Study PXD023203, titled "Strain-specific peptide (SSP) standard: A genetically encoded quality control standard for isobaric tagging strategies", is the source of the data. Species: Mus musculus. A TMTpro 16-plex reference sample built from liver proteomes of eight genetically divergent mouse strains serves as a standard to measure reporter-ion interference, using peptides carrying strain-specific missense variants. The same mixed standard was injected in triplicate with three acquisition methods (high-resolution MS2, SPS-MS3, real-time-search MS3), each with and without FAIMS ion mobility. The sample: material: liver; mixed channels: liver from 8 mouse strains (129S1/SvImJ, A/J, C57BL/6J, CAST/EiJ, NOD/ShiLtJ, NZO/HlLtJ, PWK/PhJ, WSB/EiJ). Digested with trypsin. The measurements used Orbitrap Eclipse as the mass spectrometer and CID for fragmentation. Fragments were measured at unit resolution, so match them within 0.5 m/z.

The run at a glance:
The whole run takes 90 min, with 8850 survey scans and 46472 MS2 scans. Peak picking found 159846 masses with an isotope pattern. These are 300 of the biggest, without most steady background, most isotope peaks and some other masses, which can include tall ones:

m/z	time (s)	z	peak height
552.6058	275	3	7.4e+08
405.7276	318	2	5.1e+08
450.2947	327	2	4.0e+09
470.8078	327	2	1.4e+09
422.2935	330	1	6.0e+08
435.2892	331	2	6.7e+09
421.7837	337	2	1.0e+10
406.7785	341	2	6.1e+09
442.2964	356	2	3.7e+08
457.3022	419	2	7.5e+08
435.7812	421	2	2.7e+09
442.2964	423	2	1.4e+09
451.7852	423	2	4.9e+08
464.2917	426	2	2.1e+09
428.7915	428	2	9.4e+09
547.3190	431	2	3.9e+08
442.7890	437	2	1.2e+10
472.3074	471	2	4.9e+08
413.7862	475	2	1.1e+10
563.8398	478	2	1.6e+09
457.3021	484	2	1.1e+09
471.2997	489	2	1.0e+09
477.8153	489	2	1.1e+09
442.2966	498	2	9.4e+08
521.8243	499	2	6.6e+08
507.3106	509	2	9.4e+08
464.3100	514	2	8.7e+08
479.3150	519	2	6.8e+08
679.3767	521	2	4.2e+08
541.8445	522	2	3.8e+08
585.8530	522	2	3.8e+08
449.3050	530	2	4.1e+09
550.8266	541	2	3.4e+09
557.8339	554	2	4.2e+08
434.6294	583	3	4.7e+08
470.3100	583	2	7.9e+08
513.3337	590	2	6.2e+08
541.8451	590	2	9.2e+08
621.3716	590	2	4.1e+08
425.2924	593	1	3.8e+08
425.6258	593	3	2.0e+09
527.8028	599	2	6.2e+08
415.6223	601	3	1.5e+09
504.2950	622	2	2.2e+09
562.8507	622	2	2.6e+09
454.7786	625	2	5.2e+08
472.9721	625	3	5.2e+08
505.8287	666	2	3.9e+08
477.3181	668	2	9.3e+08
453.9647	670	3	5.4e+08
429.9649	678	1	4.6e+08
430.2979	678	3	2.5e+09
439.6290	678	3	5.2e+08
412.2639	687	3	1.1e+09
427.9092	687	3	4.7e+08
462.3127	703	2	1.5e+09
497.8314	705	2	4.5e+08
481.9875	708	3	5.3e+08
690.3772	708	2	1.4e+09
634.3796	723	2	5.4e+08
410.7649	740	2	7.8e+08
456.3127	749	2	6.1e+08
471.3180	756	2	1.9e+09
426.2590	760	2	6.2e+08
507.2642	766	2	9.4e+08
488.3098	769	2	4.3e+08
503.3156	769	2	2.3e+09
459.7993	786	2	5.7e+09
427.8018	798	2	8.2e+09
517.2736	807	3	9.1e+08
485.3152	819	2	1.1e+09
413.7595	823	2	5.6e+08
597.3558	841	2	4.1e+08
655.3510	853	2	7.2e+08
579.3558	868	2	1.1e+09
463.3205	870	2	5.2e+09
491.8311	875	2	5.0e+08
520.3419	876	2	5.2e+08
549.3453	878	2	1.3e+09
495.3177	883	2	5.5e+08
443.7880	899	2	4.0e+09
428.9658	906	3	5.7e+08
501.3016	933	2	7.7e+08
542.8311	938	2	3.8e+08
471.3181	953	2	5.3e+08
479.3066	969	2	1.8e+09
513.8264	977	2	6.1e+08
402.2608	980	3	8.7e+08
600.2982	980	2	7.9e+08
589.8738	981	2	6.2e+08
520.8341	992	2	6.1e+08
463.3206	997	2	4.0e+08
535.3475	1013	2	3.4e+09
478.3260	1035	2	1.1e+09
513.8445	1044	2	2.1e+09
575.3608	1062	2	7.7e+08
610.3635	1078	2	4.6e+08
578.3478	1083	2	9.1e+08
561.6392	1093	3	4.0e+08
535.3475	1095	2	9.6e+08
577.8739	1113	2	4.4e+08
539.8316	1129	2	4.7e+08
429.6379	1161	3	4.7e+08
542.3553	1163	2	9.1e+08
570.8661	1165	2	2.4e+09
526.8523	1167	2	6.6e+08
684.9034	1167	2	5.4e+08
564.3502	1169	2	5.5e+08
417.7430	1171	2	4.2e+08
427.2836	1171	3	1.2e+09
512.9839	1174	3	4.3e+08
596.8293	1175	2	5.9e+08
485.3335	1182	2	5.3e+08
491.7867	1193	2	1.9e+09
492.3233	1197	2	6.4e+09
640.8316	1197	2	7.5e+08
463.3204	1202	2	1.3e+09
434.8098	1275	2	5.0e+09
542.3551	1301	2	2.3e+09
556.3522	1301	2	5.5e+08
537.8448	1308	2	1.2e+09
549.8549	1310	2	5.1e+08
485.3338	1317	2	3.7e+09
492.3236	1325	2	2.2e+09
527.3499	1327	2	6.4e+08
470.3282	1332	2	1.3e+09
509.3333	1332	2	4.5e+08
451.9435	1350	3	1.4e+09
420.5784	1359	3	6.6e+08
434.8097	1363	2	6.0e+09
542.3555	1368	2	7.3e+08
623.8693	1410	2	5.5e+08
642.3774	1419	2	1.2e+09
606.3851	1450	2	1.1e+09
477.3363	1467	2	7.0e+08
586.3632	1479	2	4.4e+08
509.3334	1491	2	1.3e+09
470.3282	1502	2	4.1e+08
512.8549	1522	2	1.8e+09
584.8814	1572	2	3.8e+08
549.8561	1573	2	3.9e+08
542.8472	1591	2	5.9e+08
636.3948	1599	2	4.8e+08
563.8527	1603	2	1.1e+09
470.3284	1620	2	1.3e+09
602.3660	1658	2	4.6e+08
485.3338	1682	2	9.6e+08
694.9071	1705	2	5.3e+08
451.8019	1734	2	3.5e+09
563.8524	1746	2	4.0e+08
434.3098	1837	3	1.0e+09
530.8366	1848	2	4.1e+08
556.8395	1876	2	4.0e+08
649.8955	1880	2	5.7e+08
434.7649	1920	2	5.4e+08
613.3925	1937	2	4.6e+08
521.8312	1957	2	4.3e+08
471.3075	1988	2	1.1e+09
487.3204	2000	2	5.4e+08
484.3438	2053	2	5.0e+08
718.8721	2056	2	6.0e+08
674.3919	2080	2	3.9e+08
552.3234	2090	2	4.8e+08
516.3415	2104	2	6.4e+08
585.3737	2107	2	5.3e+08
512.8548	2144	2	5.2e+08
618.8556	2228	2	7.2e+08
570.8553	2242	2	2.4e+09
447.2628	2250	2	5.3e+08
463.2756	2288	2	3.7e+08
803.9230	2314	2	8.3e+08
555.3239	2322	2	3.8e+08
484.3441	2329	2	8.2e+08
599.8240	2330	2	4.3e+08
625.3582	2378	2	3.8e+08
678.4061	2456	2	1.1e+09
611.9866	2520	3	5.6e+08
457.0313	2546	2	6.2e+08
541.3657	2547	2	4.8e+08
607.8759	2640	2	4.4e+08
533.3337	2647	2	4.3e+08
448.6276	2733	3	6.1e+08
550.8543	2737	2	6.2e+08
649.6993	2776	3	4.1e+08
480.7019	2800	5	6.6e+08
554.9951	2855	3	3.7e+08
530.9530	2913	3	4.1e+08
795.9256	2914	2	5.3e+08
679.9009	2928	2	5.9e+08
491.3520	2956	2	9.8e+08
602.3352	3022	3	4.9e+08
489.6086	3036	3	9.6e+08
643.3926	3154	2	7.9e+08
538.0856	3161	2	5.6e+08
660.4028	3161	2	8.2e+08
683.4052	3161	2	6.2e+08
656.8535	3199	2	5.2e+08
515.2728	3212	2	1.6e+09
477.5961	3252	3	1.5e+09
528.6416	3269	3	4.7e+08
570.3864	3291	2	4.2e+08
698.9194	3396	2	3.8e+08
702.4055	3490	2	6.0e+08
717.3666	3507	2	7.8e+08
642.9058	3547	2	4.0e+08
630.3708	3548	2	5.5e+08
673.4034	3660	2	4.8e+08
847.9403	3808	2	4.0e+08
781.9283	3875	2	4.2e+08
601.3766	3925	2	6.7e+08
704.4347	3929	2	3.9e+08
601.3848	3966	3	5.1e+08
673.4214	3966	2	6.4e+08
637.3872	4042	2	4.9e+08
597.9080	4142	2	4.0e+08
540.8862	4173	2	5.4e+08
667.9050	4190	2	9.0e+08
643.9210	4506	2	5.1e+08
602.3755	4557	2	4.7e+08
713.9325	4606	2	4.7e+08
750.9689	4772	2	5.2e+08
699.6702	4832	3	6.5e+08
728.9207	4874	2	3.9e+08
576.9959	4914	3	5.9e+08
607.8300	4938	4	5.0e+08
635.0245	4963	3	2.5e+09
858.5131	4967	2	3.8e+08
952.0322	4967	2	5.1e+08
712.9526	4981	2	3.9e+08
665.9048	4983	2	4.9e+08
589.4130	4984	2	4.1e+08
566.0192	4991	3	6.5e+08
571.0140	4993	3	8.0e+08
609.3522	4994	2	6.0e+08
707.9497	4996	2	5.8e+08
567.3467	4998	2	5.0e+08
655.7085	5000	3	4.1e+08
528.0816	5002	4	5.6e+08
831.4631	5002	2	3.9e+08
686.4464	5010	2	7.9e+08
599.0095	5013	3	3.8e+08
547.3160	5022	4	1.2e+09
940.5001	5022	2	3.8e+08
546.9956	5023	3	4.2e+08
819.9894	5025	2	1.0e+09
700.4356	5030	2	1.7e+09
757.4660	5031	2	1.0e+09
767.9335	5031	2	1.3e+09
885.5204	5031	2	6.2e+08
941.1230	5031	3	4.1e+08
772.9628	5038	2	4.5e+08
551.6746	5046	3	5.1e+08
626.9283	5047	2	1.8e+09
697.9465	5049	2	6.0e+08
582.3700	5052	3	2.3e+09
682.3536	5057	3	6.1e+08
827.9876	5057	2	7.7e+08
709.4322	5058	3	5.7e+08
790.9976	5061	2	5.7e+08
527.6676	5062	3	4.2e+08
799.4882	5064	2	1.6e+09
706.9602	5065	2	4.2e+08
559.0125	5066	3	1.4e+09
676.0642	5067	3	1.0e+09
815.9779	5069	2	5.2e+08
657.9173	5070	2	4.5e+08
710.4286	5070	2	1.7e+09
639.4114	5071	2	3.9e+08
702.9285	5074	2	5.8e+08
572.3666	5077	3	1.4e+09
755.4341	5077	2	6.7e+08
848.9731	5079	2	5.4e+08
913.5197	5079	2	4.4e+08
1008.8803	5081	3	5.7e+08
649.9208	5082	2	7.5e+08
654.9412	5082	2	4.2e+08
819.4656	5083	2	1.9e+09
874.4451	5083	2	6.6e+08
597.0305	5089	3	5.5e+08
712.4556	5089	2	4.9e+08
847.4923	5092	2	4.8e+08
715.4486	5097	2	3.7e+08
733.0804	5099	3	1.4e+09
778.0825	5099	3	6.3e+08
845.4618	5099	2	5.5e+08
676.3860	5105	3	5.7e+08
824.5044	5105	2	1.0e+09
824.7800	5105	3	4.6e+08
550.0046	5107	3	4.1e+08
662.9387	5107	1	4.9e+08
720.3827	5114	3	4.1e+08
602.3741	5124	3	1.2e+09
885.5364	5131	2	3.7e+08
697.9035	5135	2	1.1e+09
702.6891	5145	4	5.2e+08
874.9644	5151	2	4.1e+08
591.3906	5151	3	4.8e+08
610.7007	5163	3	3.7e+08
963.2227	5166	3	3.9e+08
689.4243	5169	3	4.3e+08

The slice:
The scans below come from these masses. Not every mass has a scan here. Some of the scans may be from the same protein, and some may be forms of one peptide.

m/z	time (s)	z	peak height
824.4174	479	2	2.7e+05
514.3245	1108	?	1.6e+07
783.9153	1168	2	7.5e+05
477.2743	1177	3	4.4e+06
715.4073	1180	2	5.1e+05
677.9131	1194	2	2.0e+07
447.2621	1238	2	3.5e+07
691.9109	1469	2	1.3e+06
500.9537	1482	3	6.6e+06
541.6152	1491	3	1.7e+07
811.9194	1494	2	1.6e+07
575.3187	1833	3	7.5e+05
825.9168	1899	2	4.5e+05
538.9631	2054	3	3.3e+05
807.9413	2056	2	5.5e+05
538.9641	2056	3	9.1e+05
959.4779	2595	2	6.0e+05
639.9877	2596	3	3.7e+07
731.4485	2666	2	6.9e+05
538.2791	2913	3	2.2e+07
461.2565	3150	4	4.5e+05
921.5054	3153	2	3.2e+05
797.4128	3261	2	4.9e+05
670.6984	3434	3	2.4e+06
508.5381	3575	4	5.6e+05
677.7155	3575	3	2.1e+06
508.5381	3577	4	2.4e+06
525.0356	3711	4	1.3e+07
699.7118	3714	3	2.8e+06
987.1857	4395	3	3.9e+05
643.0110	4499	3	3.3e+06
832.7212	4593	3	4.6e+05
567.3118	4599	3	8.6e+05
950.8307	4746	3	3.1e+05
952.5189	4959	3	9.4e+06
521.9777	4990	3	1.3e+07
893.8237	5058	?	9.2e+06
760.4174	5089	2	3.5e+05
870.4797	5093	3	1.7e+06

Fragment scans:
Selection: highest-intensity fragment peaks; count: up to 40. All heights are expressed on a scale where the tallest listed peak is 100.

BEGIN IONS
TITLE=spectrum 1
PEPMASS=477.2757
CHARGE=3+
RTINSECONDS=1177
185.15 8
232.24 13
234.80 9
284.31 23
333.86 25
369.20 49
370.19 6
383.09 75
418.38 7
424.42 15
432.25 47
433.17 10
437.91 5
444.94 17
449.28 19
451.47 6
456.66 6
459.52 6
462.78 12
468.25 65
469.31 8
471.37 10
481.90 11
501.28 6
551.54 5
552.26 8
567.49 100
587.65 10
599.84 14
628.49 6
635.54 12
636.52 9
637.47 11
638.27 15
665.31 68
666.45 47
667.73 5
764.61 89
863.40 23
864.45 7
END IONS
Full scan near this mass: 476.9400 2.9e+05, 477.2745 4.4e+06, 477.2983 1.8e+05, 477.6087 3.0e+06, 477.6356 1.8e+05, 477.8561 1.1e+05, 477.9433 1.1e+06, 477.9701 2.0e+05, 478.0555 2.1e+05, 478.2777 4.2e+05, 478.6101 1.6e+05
Fragment ions: y5+ 567.49, b5+ 764.61, b5++ or y7++ 383.09, b4+ 665.31, y4+ 468.25, y3+ 369.20, b6++ 432.25, y6++ 333.86, b6+ 863.40, y5++ 284.31, b9++ 599.84, y2+ 232.24, b7++ 481.90, precursor-H2O+++ 471.37, y4++ 234.80, y4+ 13C 469.31, y3++ 185.15, b6+ 13C 864.45, b10++ 628.49, y3+ 13C 370.19
First choice: [TMTpro]-SASDVVVVHGR
Chance of being right: 0.99
From: 3-ketoacyl-CoA thiolase B, peroxisomal (Acaa1b, Q8VCH0) (or a close relative)

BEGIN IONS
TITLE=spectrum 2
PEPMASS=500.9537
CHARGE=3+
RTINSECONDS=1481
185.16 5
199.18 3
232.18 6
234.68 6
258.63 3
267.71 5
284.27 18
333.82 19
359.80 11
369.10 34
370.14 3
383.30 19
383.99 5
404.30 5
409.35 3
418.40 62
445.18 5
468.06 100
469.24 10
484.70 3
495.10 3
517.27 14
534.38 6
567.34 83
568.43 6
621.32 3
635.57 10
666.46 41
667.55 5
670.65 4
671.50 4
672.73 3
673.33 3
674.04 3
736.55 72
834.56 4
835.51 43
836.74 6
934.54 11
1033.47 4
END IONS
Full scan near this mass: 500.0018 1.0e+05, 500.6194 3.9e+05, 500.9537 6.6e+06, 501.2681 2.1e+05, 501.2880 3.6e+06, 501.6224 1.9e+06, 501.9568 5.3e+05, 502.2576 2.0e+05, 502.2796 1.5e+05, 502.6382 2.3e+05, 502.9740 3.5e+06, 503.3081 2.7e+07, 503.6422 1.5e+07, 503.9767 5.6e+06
Compared with scan 1, this peptide measures about 71.03 Da heavier. The peaks in common include scan 1's y2+, y3+, y3++, y4++, y5+, y5++ and y6++. Shifted by that mass, divided by the ion's charge: scan 1's b4+ to 736.55 (b5+ here), b5+ to 835.51 (b6+ here), b6+ to 934.54 (b7+ here), b6++ to 468.06 (b7++ here), b7++ to 517.27 (b8++ here).
Fragment ions: b7++ 468.06, y5+ 567.34, b5+ 736.55, b6++ 418.40, b6+ 835.51, y6+ 666.46, y3+ 369.10, y7++ 383.30, y6++ 333.82, y5++ 284.27, b8++ 517.27, b7+ 934.54, b10++ 635.57, y4++ 234.68, y5+ 13C 568.43, b3+ 534.38, y2+ 232.18, y6+ 13C 667.55, y3++ 185.16, y3+ 13C 370.14, b4+ 621.32, b6-H2O++ 409.35
First choice: [TMTpro]-ASASDVVVVHGR
Chance of being right: 0.99
From: 3-ketoacyl-CoA thiolase B, peroxisomal (Acaa1b, Q8VCH0) (or a close relative)

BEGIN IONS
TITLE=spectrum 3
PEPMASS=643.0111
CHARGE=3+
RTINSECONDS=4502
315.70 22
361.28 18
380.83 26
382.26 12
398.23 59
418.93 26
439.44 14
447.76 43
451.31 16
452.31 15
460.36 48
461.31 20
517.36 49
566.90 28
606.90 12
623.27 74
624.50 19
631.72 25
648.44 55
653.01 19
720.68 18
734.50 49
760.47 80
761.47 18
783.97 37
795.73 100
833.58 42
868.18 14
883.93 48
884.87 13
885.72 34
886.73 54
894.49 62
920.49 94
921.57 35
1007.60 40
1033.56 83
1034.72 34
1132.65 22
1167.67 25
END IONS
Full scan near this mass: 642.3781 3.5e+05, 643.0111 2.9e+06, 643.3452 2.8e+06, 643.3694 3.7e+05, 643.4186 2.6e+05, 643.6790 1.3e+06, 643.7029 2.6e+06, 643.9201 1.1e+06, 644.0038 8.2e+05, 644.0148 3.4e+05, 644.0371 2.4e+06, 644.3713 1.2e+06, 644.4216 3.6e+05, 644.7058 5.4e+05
Fragment ions: y7+ 920.49, y8+ 1033.56, y6+ 760.47, y5+ 623.27, b5+ 894.49, b3+ 648.44, b9++ 734.50, y8++ 517.36, y4+ 460.36, b11++ 833.58, b6+ 1007.60, b10++ 783.97, y7+ 13C 921.57, y8+ 13C 1034.72, y9++ 566.90, y6++ 380.83, b7+ 1167.67, y9+ 1132.65, y4+ 13C 461.31, b8++ 653.01, y6+ 13C 761.47, y3+ 361.28, b12-H2O++ 868.18
First choice: [TMTpro]-NTQFVLC[Carbamidomethyl]HYVVSR
Chance of being right: 0.99
From: Sterol 26-hydroxylase, mitochondrial (Cyp27a1, Q9DBG1)

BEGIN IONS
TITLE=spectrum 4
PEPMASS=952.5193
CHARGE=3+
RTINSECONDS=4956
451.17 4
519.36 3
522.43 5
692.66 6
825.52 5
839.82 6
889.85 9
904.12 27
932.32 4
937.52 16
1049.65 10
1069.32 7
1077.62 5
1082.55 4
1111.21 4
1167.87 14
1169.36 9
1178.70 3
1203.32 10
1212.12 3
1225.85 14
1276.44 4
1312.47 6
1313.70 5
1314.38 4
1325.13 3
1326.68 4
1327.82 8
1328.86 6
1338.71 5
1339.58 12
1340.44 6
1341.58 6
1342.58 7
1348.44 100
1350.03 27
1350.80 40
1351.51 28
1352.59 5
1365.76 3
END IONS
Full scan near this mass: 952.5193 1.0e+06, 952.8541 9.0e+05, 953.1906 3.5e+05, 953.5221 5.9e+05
Fragment ions: y14++ 904.12, b19++ 1167.87, y20++ 1225.85, b20++ 1203.32, b7+ 1049.65, y19++ 1169.36, y17++ 1069.32, y13++ 839.82, y4+ 692.66, y2+ 522.43, b17++ 1082.55, b18++ 1111.21, y10+ 1365.76, b2+ 519.36, b8+ 1178.70
First choice: [TMTpro]-TITVSQDEGVRPS[Formyl]TTMQGLAK[TMTpro]
Chance of being right: 0.30
Close rivals: [TMTpro]-TITVSQDEGVRPSTT[Formyl]MQGLAK[TMTpro] (0.25); [TMTpro]-TITVSQDEGVRPST[Formyl]TMQGLAK[TMTpro] (0.25); something unlisted (0.20)
From: 3-ketoacyl-CoA thiolase B, peroxisomal (Acaa1b, Q8VCH0) (or a close relative)

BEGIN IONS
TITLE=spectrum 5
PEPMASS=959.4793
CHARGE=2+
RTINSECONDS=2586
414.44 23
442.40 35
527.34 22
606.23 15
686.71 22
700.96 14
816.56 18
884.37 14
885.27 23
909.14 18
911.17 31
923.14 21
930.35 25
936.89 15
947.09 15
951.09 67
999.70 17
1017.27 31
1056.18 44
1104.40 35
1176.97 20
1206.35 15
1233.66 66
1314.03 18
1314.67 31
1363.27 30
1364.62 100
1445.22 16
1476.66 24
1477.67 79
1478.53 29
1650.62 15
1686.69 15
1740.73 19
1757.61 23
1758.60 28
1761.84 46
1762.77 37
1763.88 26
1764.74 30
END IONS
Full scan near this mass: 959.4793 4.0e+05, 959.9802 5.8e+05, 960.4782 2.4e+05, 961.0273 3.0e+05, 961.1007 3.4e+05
Fragment ions: b1+ 442.40, y13+ 1476.66, a1+ 414.44, a2+ 527.34, b3+ 686.71, b6+ 999.70, b5-H2O+ 884.37
First choice: [TMTpro]-HLMESPANEMTPTR
Chance of being right: 0.90
From: Cytosol aminopeptidase (Lap3, Q9CPY7)

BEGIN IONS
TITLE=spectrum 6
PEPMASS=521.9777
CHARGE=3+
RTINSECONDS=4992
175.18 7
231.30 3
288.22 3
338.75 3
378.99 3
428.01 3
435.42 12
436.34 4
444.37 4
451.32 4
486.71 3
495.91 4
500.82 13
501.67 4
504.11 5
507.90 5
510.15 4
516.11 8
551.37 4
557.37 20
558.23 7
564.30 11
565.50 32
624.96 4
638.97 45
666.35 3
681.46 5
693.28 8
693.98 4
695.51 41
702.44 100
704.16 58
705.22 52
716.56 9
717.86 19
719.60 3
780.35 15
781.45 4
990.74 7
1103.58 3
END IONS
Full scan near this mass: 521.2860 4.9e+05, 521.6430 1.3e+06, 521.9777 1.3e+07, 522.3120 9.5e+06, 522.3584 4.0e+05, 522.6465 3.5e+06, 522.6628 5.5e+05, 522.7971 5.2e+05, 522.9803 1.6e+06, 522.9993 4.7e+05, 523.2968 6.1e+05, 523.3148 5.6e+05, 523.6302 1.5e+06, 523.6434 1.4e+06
Fragment ions: b8++ 638.97, b9++ 695.51, b7++ 565.50, b2-NH3+ 557.37, y6+ 780.35, b6++ 500.82, y3+ 435.42, y4+ 564.30, y5+ 693.28, precursor-H2O+++ 516.11, y1+ 175.18, y8+ 990.74, b2-NH3+ 13C 558.23, y6+ 13C 781.45, y8++ 495.91, y2+ 288.22, b1++ 231.30, y9+ 1103.58
First choice: [TMTpro]-RIPLSEEFLR
Chance of being right: 0.99
From: Aldehyde oxidase 1 (Aox1, O54754)

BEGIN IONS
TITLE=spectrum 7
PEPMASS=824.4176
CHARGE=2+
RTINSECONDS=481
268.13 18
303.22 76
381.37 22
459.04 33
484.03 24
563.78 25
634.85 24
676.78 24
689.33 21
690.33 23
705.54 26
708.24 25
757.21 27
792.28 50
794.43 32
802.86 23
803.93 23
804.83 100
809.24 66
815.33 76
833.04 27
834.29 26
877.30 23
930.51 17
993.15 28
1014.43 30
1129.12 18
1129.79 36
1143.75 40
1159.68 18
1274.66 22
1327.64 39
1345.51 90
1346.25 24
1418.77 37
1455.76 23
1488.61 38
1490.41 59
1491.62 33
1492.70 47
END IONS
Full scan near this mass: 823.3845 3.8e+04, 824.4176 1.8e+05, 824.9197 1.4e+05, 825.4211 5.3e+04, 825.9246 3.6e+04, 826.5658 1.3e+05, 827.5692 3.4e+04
Fragment ions: b11+ 1345.51, y2+ 303.22, y11+ 1143.75, b11-H2O+ 1327.64, b9+ 1129.79, y10+ 1014.43, b4+ 705.54, b12-H2O+ 1455.76, b6+ 930.51
First choice: [TMTpro]-AEEAQPAAGTDQR
Chance of being right: 0.99
From: RRM domain-containing protein (Hnrnpll, Q3UXJ3)

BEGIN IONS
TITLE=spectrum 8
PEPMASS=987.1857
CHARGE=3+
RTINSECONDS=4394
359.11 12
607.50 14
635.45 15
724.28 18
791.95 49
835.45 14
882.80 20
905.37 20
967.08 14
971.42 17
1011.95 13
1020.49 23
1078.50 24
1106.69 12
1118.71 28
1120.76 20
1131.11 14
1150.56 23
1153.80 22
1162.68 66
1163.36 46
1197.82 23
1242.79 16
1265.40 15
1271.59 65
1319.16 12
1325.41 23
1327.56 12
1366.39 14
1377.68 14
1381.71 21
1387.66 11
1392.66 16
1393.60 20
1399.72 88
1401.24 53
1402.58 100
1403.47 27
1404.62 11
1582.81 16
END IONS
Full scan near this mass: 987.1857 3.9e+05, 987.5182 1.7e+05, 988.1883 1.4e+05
Fragment ions: y19++ 1162.68, y21++ 1271.59, y12++ 791.95, b17++ 1118.71, y8+ 1078.50, b8+ 1150.56, y19-H2O++ 1153.80, y14++ 905.37, y17+++ 724.28, y12+ 1582.81, y20++ 1242.79, b3+ or y15-H2O+++ 635.45, b12++ or y6-NH3+ 835.45, y16++ 1011.95
First choice: [TMTpro]-LGC[Carbamidomethyl]PGFTLPEHRPNPEEGGASK[TMTpro] with an M+1 precursor
Chance of being right: 0.90
From: Glutamate--cysteine ligase catalytic subunit (Gclc, P97494)

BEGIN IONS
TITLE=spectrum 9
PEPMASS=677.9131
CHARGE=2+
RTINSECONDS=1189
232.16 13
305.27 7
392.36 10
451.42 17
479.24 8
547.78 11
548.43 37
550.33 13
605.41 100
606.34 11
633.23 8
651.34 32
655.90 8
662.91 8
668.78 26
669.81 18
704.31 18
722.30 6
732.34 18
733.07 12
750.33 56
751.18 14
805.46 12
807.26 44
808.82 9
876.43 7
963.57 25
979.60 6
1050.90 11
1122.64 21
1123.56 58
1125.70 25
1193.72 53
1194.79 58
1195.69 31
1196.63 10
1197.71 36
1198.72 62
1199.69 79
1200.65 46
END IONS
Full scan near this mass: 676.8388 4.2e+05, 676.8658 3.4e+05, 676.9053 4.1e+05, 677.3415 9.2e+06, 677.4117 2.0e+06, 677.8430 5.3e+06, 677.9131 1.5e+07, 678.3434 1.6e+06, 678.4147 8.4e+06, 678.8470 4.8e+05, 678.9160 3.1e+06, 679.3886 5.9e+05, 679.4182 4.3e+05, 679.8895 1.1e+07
Fragment ions: y3+ 605.41, b5+ 750.33, b6+ 807.26, y2+ 548.43, b4+ 651.34, precursor-H2O++ 668.78, y7+ 963.57, b5-H2O+ 732.34, y4+ 704.31, y1+ or a2+ 451.42, b5+ 13C 751.18, b3+ 550.33, y5+ 805.46, y3+ 13C 606.34, b1+ 392.36, b4-H2O+ 633.23, b2+ 479.24, a5+ 722.30
First choice: [TMTpro]-SSATVGPK[TMTpro]
Chance of being right: 0.99
From: Histone H2AX (H2ax, P27661)

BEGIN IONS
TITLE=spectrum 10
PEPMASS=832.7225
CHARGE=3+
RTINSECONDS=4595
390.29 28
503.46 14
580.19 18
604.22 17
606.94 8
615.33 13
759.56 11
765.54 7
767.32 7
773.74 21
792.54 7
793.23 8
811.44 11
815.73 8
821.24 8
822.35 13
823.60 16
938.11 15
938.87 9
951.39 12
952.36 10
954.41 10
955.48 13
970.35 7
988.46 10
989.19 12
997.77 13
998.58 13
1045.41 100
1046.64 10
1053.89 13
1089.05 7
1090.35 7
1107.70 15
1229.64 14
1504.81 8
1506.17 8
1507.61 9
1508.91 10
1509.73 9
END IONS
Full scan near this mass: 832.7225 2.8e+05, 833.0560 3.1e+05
Fragment ions: b17-H2O++ 1045.41, y3+ 390.29, b12++ 773.74, y5+ 604.22, y10+ 1107.70, b15-H2O++ 938.11, y4+ 503.46, b9+ 1229.64, y7+ 822.35, b17++ 1053.89, b16++ 997.77, b9++ 615.33, y8+ 951.39, b6+ 954.41, b16-H2O++ 988.46, y10-NH3+ 1090.35
First choice: [TMTpro]-NGSYDIGM[Oxidation]AC[Carbamidomethyl]GVESMTLSQR
Chance of being right: 0.90
From: 3-ketoacyl-CoA thiolase B, peroxisomal (Acaa1b, Q8VCH0)

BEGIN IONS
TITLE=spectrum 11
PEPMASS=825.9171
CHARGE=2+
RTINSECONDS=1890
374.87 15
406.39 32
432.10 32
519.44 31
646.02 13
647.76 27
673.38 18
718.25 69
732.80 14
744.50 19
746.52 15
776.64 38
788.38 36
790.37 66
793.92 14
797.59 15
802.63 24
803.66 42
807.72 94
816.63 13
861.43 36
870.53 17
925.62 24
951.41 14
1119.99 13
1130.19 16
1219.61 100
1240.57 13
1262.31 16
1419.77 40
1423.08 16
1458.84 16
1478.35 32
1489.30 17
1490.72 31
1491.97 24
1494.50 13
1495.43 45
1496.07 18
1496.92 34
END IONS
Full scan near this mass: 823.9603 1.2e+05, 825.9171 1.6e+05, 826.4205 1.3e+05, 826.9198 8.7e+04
Fragment ions: b8+ 1219.61, y7+ 790.37, b10+ 1419.77, b5+ 861.43, b1+ 406.39, y4+ 432.10, b2+ 519.44, b11-H2O+ 1458.84, b4+ 746.52
First choice: [TMTpro]-TIQVDNT[Formyl]DAEGR
Chance of being right: 0.85
Close rivals: something unlisted (0.15)
From: Cytosol aminopeptidase (Lap3, Q9CPY7)

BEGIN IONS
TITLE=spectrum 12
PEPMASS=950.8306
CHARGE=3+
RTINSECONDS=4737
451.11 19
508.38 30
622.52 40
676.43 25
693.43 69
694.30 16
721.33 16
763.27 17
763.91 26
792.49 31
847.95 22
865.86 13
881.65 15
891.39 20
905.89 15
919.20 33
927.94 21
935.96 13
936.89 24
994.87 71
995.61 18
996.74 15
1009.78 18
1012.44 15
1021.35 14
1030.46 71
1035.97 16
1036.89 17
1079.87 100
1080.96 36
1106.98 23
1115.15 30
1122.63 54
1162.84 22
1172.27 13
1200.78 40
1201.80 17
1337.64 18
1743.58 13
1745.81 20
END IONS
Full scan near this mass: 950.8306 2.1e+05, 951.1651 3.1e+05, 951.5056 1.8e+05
Fragment ions: b18++ 1079.87, b17++ 1030.46, b16++ 994.87, y4+ 693.43, b8+ 1122.63, y3+ 622.52, b21++ 1200.78, y5+ 792.49, b19++ 1115.15, y2+ 508.38, y4-NH3+ 676.43, y10-NH3+ 1337.64, a7+ 995.61, y4+ 13C 694.30, b20++ 1172.27
First choice: [TMTpro]-TAGTQPYVGTDTTENFAVANGK[TMTpro]
Chance of being right: 0.90
From: Ubiquitin carboxyl-terminal hydrolase 10 (Usp10, P52479)

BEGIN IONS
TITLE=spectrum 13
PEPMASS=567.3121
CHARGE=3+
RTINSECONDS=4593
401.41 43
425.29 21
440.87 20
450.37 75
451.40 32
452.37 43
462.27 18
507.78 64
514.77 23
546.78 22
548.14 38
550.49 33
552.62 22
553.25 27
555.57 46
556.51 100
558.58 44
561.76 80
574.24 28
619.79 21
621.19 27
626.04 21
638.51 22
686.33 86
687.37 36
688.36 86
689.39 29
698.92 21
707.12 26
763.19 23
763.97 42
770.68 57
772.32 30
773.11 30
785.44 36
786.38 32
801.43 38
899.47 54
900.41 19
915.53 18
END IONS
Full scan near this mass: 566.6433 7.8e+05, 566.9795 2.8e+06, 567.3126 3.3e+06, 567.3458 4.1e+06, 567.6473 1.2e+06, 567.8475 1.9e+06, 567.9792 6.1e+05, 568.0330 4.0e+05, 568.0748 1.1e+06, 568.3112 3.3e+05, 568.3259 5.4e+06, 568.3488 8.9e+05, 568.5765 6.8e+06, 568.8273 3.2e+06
Fragment ions: b4+ 688.36, y5+ 686.33, y7++ 450.37, b7++ 507.78, y7+ 899.47, b5+ 801.43, y5+ 13C 687.37, y6+ 785.44, b4+ 13C 689.39, b3+ 574.24, y10++ 621.19, b10++ 707.12, b9++ 638.51, y3+ 425.29, y7+ 13C 900.41, b6+ 915.53
First choice: [TMTpro]-PGDNLNVNFHLR
Chance of being right: 0.99
From: Complement C3 (C3, P01027)

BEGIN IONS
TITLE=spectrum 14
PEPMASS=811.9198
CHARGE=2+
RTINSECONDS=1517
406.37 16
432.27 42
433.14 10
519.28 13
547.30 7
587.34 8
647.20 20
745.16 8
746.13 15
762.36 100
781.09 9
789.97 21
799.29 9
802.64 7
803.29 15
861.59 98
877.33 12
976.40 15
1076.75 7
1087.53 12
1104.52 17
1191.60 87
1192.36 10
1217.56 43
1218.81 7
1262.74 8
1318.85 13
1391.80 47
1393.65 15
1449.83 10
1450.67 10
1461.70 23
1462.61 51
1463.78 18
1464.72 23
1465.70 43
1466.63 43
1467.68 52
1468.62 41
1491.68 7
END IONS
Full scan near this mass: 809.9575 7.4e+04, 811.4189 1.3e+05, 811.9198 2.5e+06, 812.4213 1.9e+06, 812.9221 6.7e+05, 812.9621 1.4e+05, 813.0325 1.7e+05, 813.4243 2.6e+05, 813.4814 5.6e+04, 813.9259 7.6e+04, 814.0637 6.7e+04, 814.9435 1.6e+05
Against scan 11, this peptide measures about 27.99 Da lighter. Shared peaks include that scan's b1+, b2+, b5+ and y4+. Shifted by that mass: scan 11's b8+ to 1191.60, b10+ to 1391.80, y7+ to 762.36.
Fragment ions: y7+ 762.36, b5+ 861.59, b8+ 1191.60, b10+ 1391.80, y11+ 1217.56, y4+ 432.27, b3+ 647.20, y10+ 1104.52, b1+ 406.37, y9+ 976.40, b2+ 519.28, y8+ 877.33, y10-NH3+ 1087.53, y4+ 13C 433.14, b9+ 1262.74, y7-NH3+ 745.16, b7+ 1076.75, y5+ 547.30
First choice: [TMTpro]-TIQVDNTDAEGR
Chance of being right: 0.99
From: Cytosol aminopeptidase (Lap3, Q9CPY7)

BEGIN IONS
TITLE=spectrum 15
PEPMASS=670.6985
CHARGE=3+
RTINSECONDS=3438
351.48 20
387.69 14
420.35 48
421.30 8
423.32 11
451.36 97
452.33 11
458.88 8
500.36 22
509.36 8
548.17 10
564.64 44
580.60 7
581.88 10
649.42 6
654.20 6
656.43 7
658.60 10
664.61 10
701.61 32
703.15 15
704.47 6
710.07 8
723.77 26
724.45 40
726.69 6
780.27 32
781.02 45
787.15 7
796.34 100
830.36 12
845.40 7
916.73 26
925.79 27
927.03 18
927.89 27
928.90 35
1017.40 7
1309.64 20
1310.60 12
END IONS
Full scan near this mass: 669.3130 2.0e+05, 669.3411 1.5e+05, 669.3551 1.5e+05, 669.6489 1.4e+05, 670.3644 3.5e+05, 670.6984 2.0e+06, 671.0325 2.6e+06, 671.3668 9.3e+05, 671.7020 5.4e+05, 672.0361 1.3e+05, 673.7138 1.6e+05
Fragment ions: y12++ 796.34, y1+ 451.36, b1+ 420.35, y2+ 564.64, y3+ 701.61, b12++ 780.27, b11++ 723.77, b7+ 916.73, b8-H2O++ or b2-NH3+ 500.36, y3++ 351.48, b10+ 1309.64, b10+ 13C 1310.60, y4+ 830.36, y1+ 13C 452.33, b6++ 423.32, b9-H2O++ 581.88, y6++ 548.17, y10-H2O++ 710.07, b1+ 13C 421.30, b8++ 509.36, b7++ 458.88, y12-H2O++ 787.15, b6+ 845.40, b8+ 1017.40
First choice: [TMTpro]-DPGEAAATYEHIK[TMTpro]
Chance of being right: 0.99
From: Dehydrogenase/reductase SDR family member 11 (Dhrs11, Q3U0B3)

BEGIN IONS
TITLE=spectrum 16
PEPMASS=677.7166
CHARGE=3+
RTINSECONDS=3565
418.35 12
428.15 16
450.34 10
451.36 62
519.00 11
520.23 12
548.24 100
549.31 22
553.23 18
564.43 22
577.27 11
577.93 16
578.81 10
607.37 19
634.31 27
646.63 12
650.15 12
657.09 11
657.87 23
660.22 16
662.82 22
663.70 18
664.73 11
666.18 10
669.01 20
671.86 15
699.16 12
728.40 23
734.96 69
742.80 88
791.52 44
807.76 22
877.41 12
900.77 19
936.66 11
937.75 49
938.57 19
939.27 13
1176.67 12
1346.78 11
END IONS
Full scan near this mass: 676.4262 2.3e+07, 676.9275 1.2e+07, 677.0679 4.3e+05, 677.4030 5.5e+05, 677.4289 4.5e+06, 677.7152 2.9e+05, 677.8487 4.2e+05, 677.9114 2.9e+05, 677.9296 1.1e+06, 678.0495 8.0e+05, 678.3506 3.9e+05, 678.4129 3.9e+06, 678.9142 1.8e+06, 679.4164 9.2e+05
Fragment ions: y2+ 548.24, b13++ or y4+ 742.80, y1+ 451.36, y14++ 807.76, b9++ 553.23, y10++ 577.93, precursor-H2O+++ 671.86, b10+ 1176.67, b5+ 877.41, b1+ 418.35, b12+ 1346.78
First choice: [TMTpro]-IIAC[Carbamidomethyl]DGGGGALGHPK[TMTpro]
Chance of being right: 0.99
From: NADH dehydrogenase [ubiquinone] iron-sulfur protein 6, mitochondrial (Ndufs6, P52503)

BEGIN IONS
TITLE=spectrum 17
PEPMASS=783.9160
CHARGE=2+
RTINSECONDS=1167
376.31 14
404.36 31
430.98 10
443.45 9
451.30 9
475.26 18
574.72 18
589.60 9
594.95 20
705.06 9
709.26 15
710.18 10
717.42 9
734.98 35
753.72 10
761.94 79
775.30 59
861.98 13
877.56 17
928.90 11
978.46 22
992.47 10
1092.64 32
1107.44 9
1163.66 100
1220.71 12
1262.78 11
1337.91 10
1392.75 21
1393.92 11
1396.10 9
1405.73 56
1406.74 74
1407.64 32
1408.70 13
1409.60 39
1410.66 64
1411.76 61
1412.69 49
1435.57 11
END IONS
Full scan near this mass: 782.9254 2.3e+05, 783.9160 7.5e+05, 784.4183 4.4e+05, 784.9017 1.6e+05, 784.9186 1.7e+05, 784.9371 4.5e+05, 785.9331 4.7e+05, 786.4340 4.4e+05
Fragment ions: none made
First choice: unidentified

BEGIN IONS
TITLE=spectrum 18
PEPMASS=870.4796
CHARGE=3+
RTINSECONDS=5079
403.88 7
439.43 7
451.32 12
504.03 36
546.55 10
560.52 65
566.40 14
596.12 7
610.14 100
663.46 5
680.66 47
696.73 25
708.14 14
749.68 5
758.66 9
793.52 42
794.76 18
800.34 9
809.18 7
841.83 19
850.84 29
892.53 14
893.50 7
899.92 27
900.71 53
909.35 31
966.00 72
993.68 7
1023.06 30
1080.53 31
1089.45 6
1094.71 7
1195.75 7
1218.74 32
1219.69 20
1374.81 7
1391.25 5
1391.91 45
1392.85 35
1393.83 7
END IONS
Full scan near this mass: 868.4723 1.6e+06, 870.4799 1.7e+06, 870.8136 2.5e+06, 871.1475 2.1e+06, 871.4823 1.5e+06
Fragment ions: b8++ 610.14, b15++ 966.00, b7++ 560.52, y3+ 680.66, y10+ 1391.91, y4+ 793.52, b6++ 504.03, y10+ 13C 1392.85, b8+ 1218.74, b17++ 1080.53, b14++ 909.35, b13-H2O++ 850.84, b14-H2O++ 899.92, y10++ 696.73, b8+ 13C 1219.69, b10++ 708.14, y2+ 566.40, y5+ 892.53, y1+ 451.32, b11++ 758.66, b12++ 809.18, y6+ 993.68, y7+ 1094.71, y10-NH3+ 1374.81, y8+ 1195.75, y5+ 13C 893.50, b4++ 403.88, b5++ 439.43, y3-NH3+ 663.46, b11-H2O++ 749.68
First choice: [TMTpro]-GC[Carbamidomethyl]FHAEIVPVTTTVLNDK[TMTpro]
Chance of being right: 0.99
From: 3-ketoacyl-CoA thiolase B, peroxisomal (Acaa1b, Q8VCH0)

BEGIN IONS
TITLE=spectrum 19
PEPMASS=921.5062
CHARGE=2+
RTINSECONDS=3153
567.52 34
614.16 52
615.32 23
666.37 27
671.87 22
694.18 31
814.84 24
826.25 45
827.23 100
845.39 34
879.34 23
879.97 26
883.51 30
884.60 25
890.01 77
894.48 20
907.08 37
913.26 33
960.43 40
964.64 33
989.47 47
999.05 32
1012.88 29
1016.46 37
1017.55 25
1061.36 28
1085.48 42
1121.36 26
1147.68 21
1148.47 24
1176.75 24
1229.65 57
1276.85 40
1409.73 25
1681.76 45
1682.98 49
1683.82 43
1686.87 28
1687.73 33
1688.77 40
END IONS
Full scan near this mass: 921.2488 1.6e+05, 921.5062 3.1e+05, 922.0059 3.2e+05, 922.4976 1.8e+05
Fragment ions: y2+ 614.16, y4+ 826.25, b6+ 1016.46, precursor-NH3++ 913.26, b3+ 694.18, a3+ 666.37, b6+ 13C 1017.55, y7+ 1148.47, y2+ 13C 615.32, b5+ 879.34
First choice: [TMTpro]-EFIANHPDYK[TMTpro]
Chance of being right: 0.90
From: Glutamate--cysteine ligase catalytic subunit (Gclc, P97494)

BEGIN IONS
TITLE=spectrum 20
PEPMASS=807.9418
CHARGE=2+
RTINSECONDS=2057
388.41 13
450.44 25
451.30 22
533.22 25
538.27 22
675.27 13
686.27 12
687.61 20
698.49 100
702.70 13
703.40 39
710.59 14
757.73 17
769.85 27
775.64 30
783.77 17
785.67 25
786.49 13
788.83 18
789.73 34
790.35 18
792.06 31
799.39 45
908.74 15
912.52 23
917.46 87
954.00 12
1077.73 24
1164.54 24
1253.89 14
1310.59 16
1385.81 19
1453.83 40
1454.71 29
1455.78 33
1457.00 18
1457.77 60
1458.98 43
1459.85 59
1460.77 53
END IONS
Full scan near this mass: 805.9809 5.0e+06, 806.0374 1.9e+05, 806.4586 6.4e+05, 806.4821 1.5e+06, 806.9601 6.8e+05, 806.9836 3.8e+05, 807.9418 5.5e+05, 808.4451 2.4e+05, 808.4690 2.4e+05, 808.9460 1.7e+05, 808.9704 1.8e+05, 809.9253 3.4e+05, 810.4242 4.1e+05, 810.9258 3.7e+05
Fragment ions: y4+ 698.49, b7+ 917.46, precursor-H2O++ 799.39, b5+ 703.40, b3+ 533.22, b10+ 1164.54, b9+ 1077.73, y6+ 912.52, y2+ 538.27, b5-NH3+ 686.27
First choice: [TMTpro]-GGNAVVDGCSK[TMTpro]
Chance of being right: 0.99
From: Glutamate--cysteine ligase catalytic subunit (Gclc, P97494)

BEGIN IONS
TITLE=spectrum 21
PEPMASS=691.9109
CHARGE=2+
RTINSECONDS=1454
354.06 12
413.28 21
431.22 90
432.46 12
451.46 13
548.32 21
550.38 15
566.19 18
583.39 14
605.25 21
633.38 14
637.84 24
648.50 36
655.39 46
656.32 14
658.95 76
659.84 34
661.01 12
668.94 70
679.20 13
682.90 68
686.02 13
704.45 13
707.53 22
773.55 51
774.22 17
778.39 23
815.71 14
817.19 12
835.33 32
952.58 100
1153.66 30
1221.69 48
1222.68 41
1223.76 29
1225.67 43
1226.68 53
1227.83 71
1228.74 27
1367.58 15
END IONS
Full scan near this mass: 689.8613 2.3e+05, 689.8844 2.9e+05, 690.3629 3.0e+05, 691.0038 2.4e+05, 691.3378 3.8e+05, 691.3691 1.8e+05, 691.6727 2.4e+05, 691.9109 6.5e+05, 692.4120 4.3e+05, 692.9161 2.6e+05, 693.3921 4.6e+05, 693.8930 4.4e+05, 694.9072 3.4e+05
Fragment ions: precursor-H2O++ 682.90, b6+ 835.33, b5+ 778.39, y2+ 548.32, y3+ 605.25, b3+ 550.38, y4+ 704.45, y1+ or a2+ 451.46, b4+ 679.20
First choice: [TMTpro]-SSAT[Formyl]VGPK[TMTpro]
Chance of being right: 0.35
Close rivals: something unlisted (0.65)
From: Histone H2AX (H2ax, P27661), if the peptide is right

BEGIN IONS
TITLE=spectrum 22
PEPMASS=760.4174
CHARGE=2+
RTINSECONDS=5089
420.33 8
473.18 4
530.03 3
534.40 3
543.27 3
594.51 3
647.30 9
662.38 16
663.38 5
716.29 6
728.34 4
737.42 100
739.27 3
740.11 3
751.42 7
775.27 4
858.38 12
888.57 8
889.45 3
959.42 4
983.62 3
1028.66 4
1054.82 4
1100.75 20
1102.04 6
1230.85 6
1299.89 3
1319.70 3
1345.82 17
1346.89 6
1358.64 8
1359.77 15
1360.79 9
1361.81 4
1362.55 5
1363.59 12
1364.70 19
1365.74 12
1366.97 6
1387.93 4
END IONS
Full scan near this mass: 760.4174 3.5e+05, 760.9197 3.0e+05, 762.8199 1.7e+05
Fragment ions: y10+ 1100.75, b10+ 1345.82, b3+ 662.38, y8+ 858.38, b1+ 420.33, b5+ 888.57, precursor-H2O++ 751.42, b9+ 1230.85, b10+ 13C 1346.89, b3+ 13C 663.38, y7-NH3+ 728.34, b5+ 13C 889.45, y5-H2O+ 543.27
First choice: [TMTpro]-DLELLAS[Formyl]GVDR
Chance of being right: 0.80
Close rivals: something unlisted (0.20)
From: Complement C3 (C3, P01027), if the peptide is right

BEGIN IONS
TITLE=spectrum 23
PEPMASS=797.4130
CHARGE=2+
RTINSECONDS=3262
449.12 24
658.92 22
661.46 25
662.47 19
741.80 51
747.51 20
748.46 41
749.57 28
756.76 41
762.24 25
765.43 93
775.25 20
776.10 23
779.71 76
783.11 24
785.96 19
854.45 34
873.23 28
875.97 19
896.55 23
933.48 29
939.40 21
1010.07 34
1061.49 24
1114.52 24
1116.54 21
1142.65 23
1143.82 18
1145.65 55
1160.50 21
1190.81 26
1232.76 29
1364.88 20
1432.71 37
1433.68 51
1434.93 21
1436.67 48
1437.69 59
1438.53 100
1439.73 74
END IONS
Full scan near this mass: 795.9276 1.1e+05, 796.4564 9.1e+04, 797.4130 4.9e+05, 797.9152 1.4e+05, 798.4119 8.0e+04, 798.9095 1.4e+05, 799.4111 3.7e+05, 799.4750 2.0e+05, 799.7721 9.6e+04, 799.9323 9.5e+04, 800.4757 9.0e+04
Fragment ions: y9+ 1145.65, y10+ 1232.76, b8+ 1190.81, b2+ 449.12, b7+ 1061.49
First choice: [TMTpro]-GSPLSWEETQR
Chance of being right: 0.75
Close rivals: something unlisted (0.25)
From: Glutamate--cysteine ligase catalytic subunit (Gclc, P97494), if the peptide is right

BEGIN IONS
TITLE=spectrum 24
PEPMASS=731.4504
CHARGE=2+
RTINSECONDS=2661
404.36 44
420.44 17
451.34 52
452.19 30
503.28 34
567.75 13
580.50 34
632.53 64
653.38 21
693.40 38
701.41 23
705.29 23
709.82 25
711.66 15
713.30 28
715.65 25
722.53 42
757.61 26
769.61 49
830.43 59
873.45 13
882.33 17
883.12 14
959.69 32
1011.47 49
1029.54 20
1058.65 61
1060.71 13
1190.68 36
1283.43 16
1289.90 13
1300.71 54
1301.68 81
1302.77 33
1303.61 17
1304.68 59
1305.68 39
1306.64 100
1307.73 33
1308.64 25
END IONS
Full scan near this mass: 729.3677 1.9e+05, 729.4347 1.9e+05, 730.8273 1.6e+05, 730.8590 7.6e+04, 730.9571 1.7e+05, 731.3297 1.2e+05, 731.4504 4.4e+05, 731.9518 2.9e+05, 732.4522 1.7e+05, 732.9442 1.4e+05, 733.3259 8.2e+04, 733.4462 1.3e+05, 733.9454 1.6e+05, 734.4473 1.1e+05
Fragment ions: b3+ 632.53, y6+ 1058.65, y4+ 830.43, y1+ 451.34, b4+ 769.61, b6+ 1011.47, b1+ 404.36, precursor-H2O++ 722.53, y3+ 693.40, y2+ 580.50, b2+ 503.28, y5+ 959.69, b5+ 882.33
First choice: [TMTpro]-VVEHLEK[TMTpro]
Chance of being right: 0.99
From: Dipeptidyl peptidase 3 (Dpp3, Q99KK7)

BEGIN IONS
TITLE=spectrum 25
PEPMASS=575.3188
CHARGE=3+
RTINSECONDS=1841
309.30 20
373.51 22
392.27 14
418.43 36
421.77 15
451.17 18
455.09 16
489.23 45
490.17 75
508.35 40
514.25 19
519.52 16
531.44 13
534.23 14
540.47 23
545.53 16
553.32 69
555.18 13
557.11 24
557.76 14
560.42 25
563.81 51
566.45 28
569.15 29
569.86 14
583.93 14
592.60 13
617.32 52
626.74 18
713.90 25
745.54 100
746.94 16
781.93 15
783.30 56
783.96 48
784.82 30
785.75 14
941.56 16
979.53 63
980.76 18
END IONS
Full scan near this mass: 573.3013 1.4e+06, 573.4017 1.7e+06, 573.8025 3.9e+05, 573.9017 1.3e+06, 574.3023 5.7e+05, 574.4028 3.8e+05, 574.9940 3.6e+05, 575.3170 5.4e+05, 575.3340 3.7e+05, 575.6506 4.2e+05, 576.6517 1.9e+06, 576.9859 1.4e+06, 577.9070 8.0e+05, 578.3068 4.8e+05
Fragment ions: b4+ 745.54, y8++ 490.17, y8+ 979.53, y6+ 783.30, b3+ 617.32, b2+ 489.23, b1+ 418.43, y4+ 540.47, b7-H2O++ 519.52, b6+ 941.56, y6++ 392.27, b8-H2O++ 583.93
First choice: [TMTpro]-IAQQPVNEVEHR
Chance of being right: 0.99
From: NADH dehydrogenase [ubiquinone] iron-sulfur protein 6, mitochondrial (Ndufs6, P52503)

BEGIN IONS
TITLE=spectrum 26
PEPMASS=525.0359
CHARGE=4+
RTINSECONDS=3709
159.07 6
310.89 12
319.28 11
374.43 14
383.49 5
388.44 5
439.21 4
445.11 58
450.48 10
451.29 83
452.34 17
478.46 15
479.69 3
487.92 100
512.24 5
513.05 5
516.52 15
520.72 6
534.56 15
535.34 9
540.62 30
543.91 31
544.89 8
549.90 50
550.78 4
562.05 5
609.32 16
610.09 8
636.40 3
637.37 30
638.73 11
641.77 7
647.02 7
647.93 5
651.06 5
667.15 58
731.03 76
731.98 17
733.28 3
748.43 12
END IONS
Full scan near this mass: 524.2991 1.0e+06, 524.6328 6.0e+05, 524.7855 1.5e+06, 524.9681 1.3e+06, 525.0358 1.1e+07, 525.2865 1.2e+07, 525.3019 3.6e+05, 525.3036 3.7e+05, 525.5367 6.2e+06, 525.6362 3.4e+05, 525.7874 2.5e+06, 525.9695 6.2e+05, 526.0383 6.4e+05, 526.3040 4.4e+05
Fragment ions: b9+++ 487.92, y1+ 451.29, b9++ 731.03, b8++ 667.15, b8+++ 445.11, b10+++ 549.90, b6++ 543.91, y2+ 637.37, y1+ 13C 452.34, b7++ 609.32, y3-NH3+ 748.43, y2++ 319.28, imm(W) 159.07, precursor-H2O++++ 520.72
First choice: [TMTpro]-YPIRDHMDQWK[TMTpro]
Chance of being right: 0.95
From: Sterol 26-hydroxylase, mitochondrial (Cyp27a1, Q9DBG1)

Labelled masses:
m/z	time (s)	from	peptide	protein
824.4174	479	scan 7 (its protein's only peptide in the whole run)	[TMTpro]-AEEAQPAAGTDQR	Hnrnpll (rests on one peptide)
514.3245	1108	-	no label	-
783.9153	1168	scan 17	no label	-
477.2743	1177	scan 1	[TMTpro]-SASDVVVVHGR	Acaa1b (or a close relative)
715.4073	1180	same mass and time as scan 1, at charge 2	[TMTpro]-SASDVVVVHGR	Acaa1b (or a close relative)
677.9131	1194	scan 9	[TMTpro]-SSATVGPK[TMTpro]	H2ax
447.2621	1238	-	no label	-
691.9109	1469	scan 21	[TMTpro]-SSAT[Formyl]VGPK[TMTpro] (only a guess)	H2ax, if the peptide is right
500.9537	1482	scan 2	[TMTpro]-ASASDVVVVHGR	Acaa1b (or a close relative)
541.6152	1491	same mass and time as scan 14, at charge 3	[TMTpro]-TIQVDNTDAEGR	Lap3
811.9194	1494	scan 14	[TMTpro]-TIQVDNTDAEGR	Lap3
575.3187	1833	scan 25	[TMTpro]-IAQQPVNEVEHR	Ndufs6
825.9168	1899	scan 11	[TMTpro]-TIQVDNT[Formyl]DAEGR	Lap3
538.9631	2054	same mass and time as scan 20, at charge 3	[TMTpro]-GGNAVVDGCSK[TMTpro]	Gclc
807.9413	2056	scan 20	[TMTpro]-GGNAVVDGCSK[TMTpro]	Gclc
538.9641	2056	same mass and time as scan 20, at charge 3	[TMTpro]-GGNAVVDGCSK[TMTpro]	Gclc
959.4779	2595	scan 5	[TMTpro]-HLMESPANEMTPTR	Lap3
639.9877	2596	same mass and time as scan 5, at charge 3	[TMTpro]-HLMESPANEMTPTR	Lap3
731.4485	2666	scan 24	[TMTpro]-VVEHLEK[TMTpro]	Dpp3
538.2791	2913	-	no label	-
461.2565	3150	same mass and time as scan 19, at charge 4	[TMTpro]-EFIANHPDYK[TMTpro]	Gclc
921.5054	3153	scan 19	[TMTpro]-EFIANHPDYK[TMTpro]	Gclc
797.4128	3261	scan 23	[TMTpro]-GSPLSWEETQR (uncertain)	Gclc, if the peptide is right
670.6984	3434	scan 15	[TMTpro]-DPGEAAATYEHIK[TMTpro]	Dhrs11
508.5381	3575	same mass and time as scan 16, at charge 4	[TMTpro]-IIAC[Carbamidomethyl]DGGGGALGHPK[TMTpro]	Ndufs6
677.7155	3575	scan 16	[TMTpro]-IIAC[Carbamidomethyl]DGGGGALGHPK[TMTpro]	Ndufs6
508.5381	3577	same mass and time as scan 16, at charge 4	[TMTpro]-IIAC[Carbamidomethyl]DGGGGALGHPK[TMTpro]	Ndufs6
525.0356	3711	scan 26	[TMTpro]-YPIRDHMDQWK[TMTpro]	Cyp27a1
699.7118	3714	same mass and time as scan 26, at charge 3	[TMTpro]-YPIRDHMDQWK[TMTpro]	Cyp27a1
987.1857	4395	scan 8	[TMTpro]-LGC[Carbamidomethyl]PGFTLPEHRPNPEEGGASK[TMTpro] with an M+1 precursor	Gclc
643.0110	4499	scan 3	[TMTpro]-NTQFVLC[Carbamidomethyl]HYVVSR	Cyp27a1
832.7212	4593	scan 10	[TMTpro]-NGSYDIGM[Oxidation]AC[Carbamidomethyl]GVESMTLSQR	Acaa1b
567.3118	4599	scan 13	[TMTpro]-PGDNLNVNFHLR	C3
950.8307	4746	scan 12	[TMTpro]-TAGTQPYVGTDTTENFAVANGK[TMTpro]	Usp10
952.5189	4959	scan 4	[TMTpro]-TITVSQDEGVRPS[Formyl]TTMQGLAK[TMTpro] (site uncertain)	Acaa1b (or a close relative)
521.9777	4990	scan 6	[TMTpro]-RIPLSEEFLR	Aox1
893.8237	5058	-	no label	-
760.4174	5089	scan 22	[TMTpro]-DLELLAS[Formyl]GVDR (uncertain)	C3, if the peptide is right
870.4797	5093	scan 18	[TMTpro]-GC[Carbamidomethyl]FHAEIVPVTTTVLNDK[TMTpro]	Acaa1b

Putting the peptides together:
- Scans 1, 2, 4, 10 and 18: 5 peptides of 3-ketoacyl-CoA thiolase B, peroxisomal (Acaa1b, Q8VCH0). These scans cover residues 33-44, 139-158, 217-234 and 239-259 of its 424 residues. 3 of the peptides could also come from a close relative.
- Scans 3 and 26: 2 peptides of Sterol 26-hydroxylase, mitochondrial (Cyp27a1, Q9DBG1). These scans cover residues 126-136 and 424-436 of its 533 residues.
- Scans 5, 11 and 14: 2 peptides of Cytosol aminopeptidase (Lap3, Q9CPY7). These scans cover residues 201-214 and 357-368 of its 519 residues.
- Scans 8, 19 and 20: 3 peptides of Glutamate--cysteine ligase catalytic subunit (Gclc, P97494). These scans cover residues 150-171, 493-503 and 579-588 of its 637 residues. Scan 23 may belong here too.
- Scans 16 and 25: 2 peptides of NADH dehydrogenase [ubiquinone] iron-sulfur protein 6, mitochondrial (Ndufs6, P52503). These scans cover residues 64-90 of its 116 residues.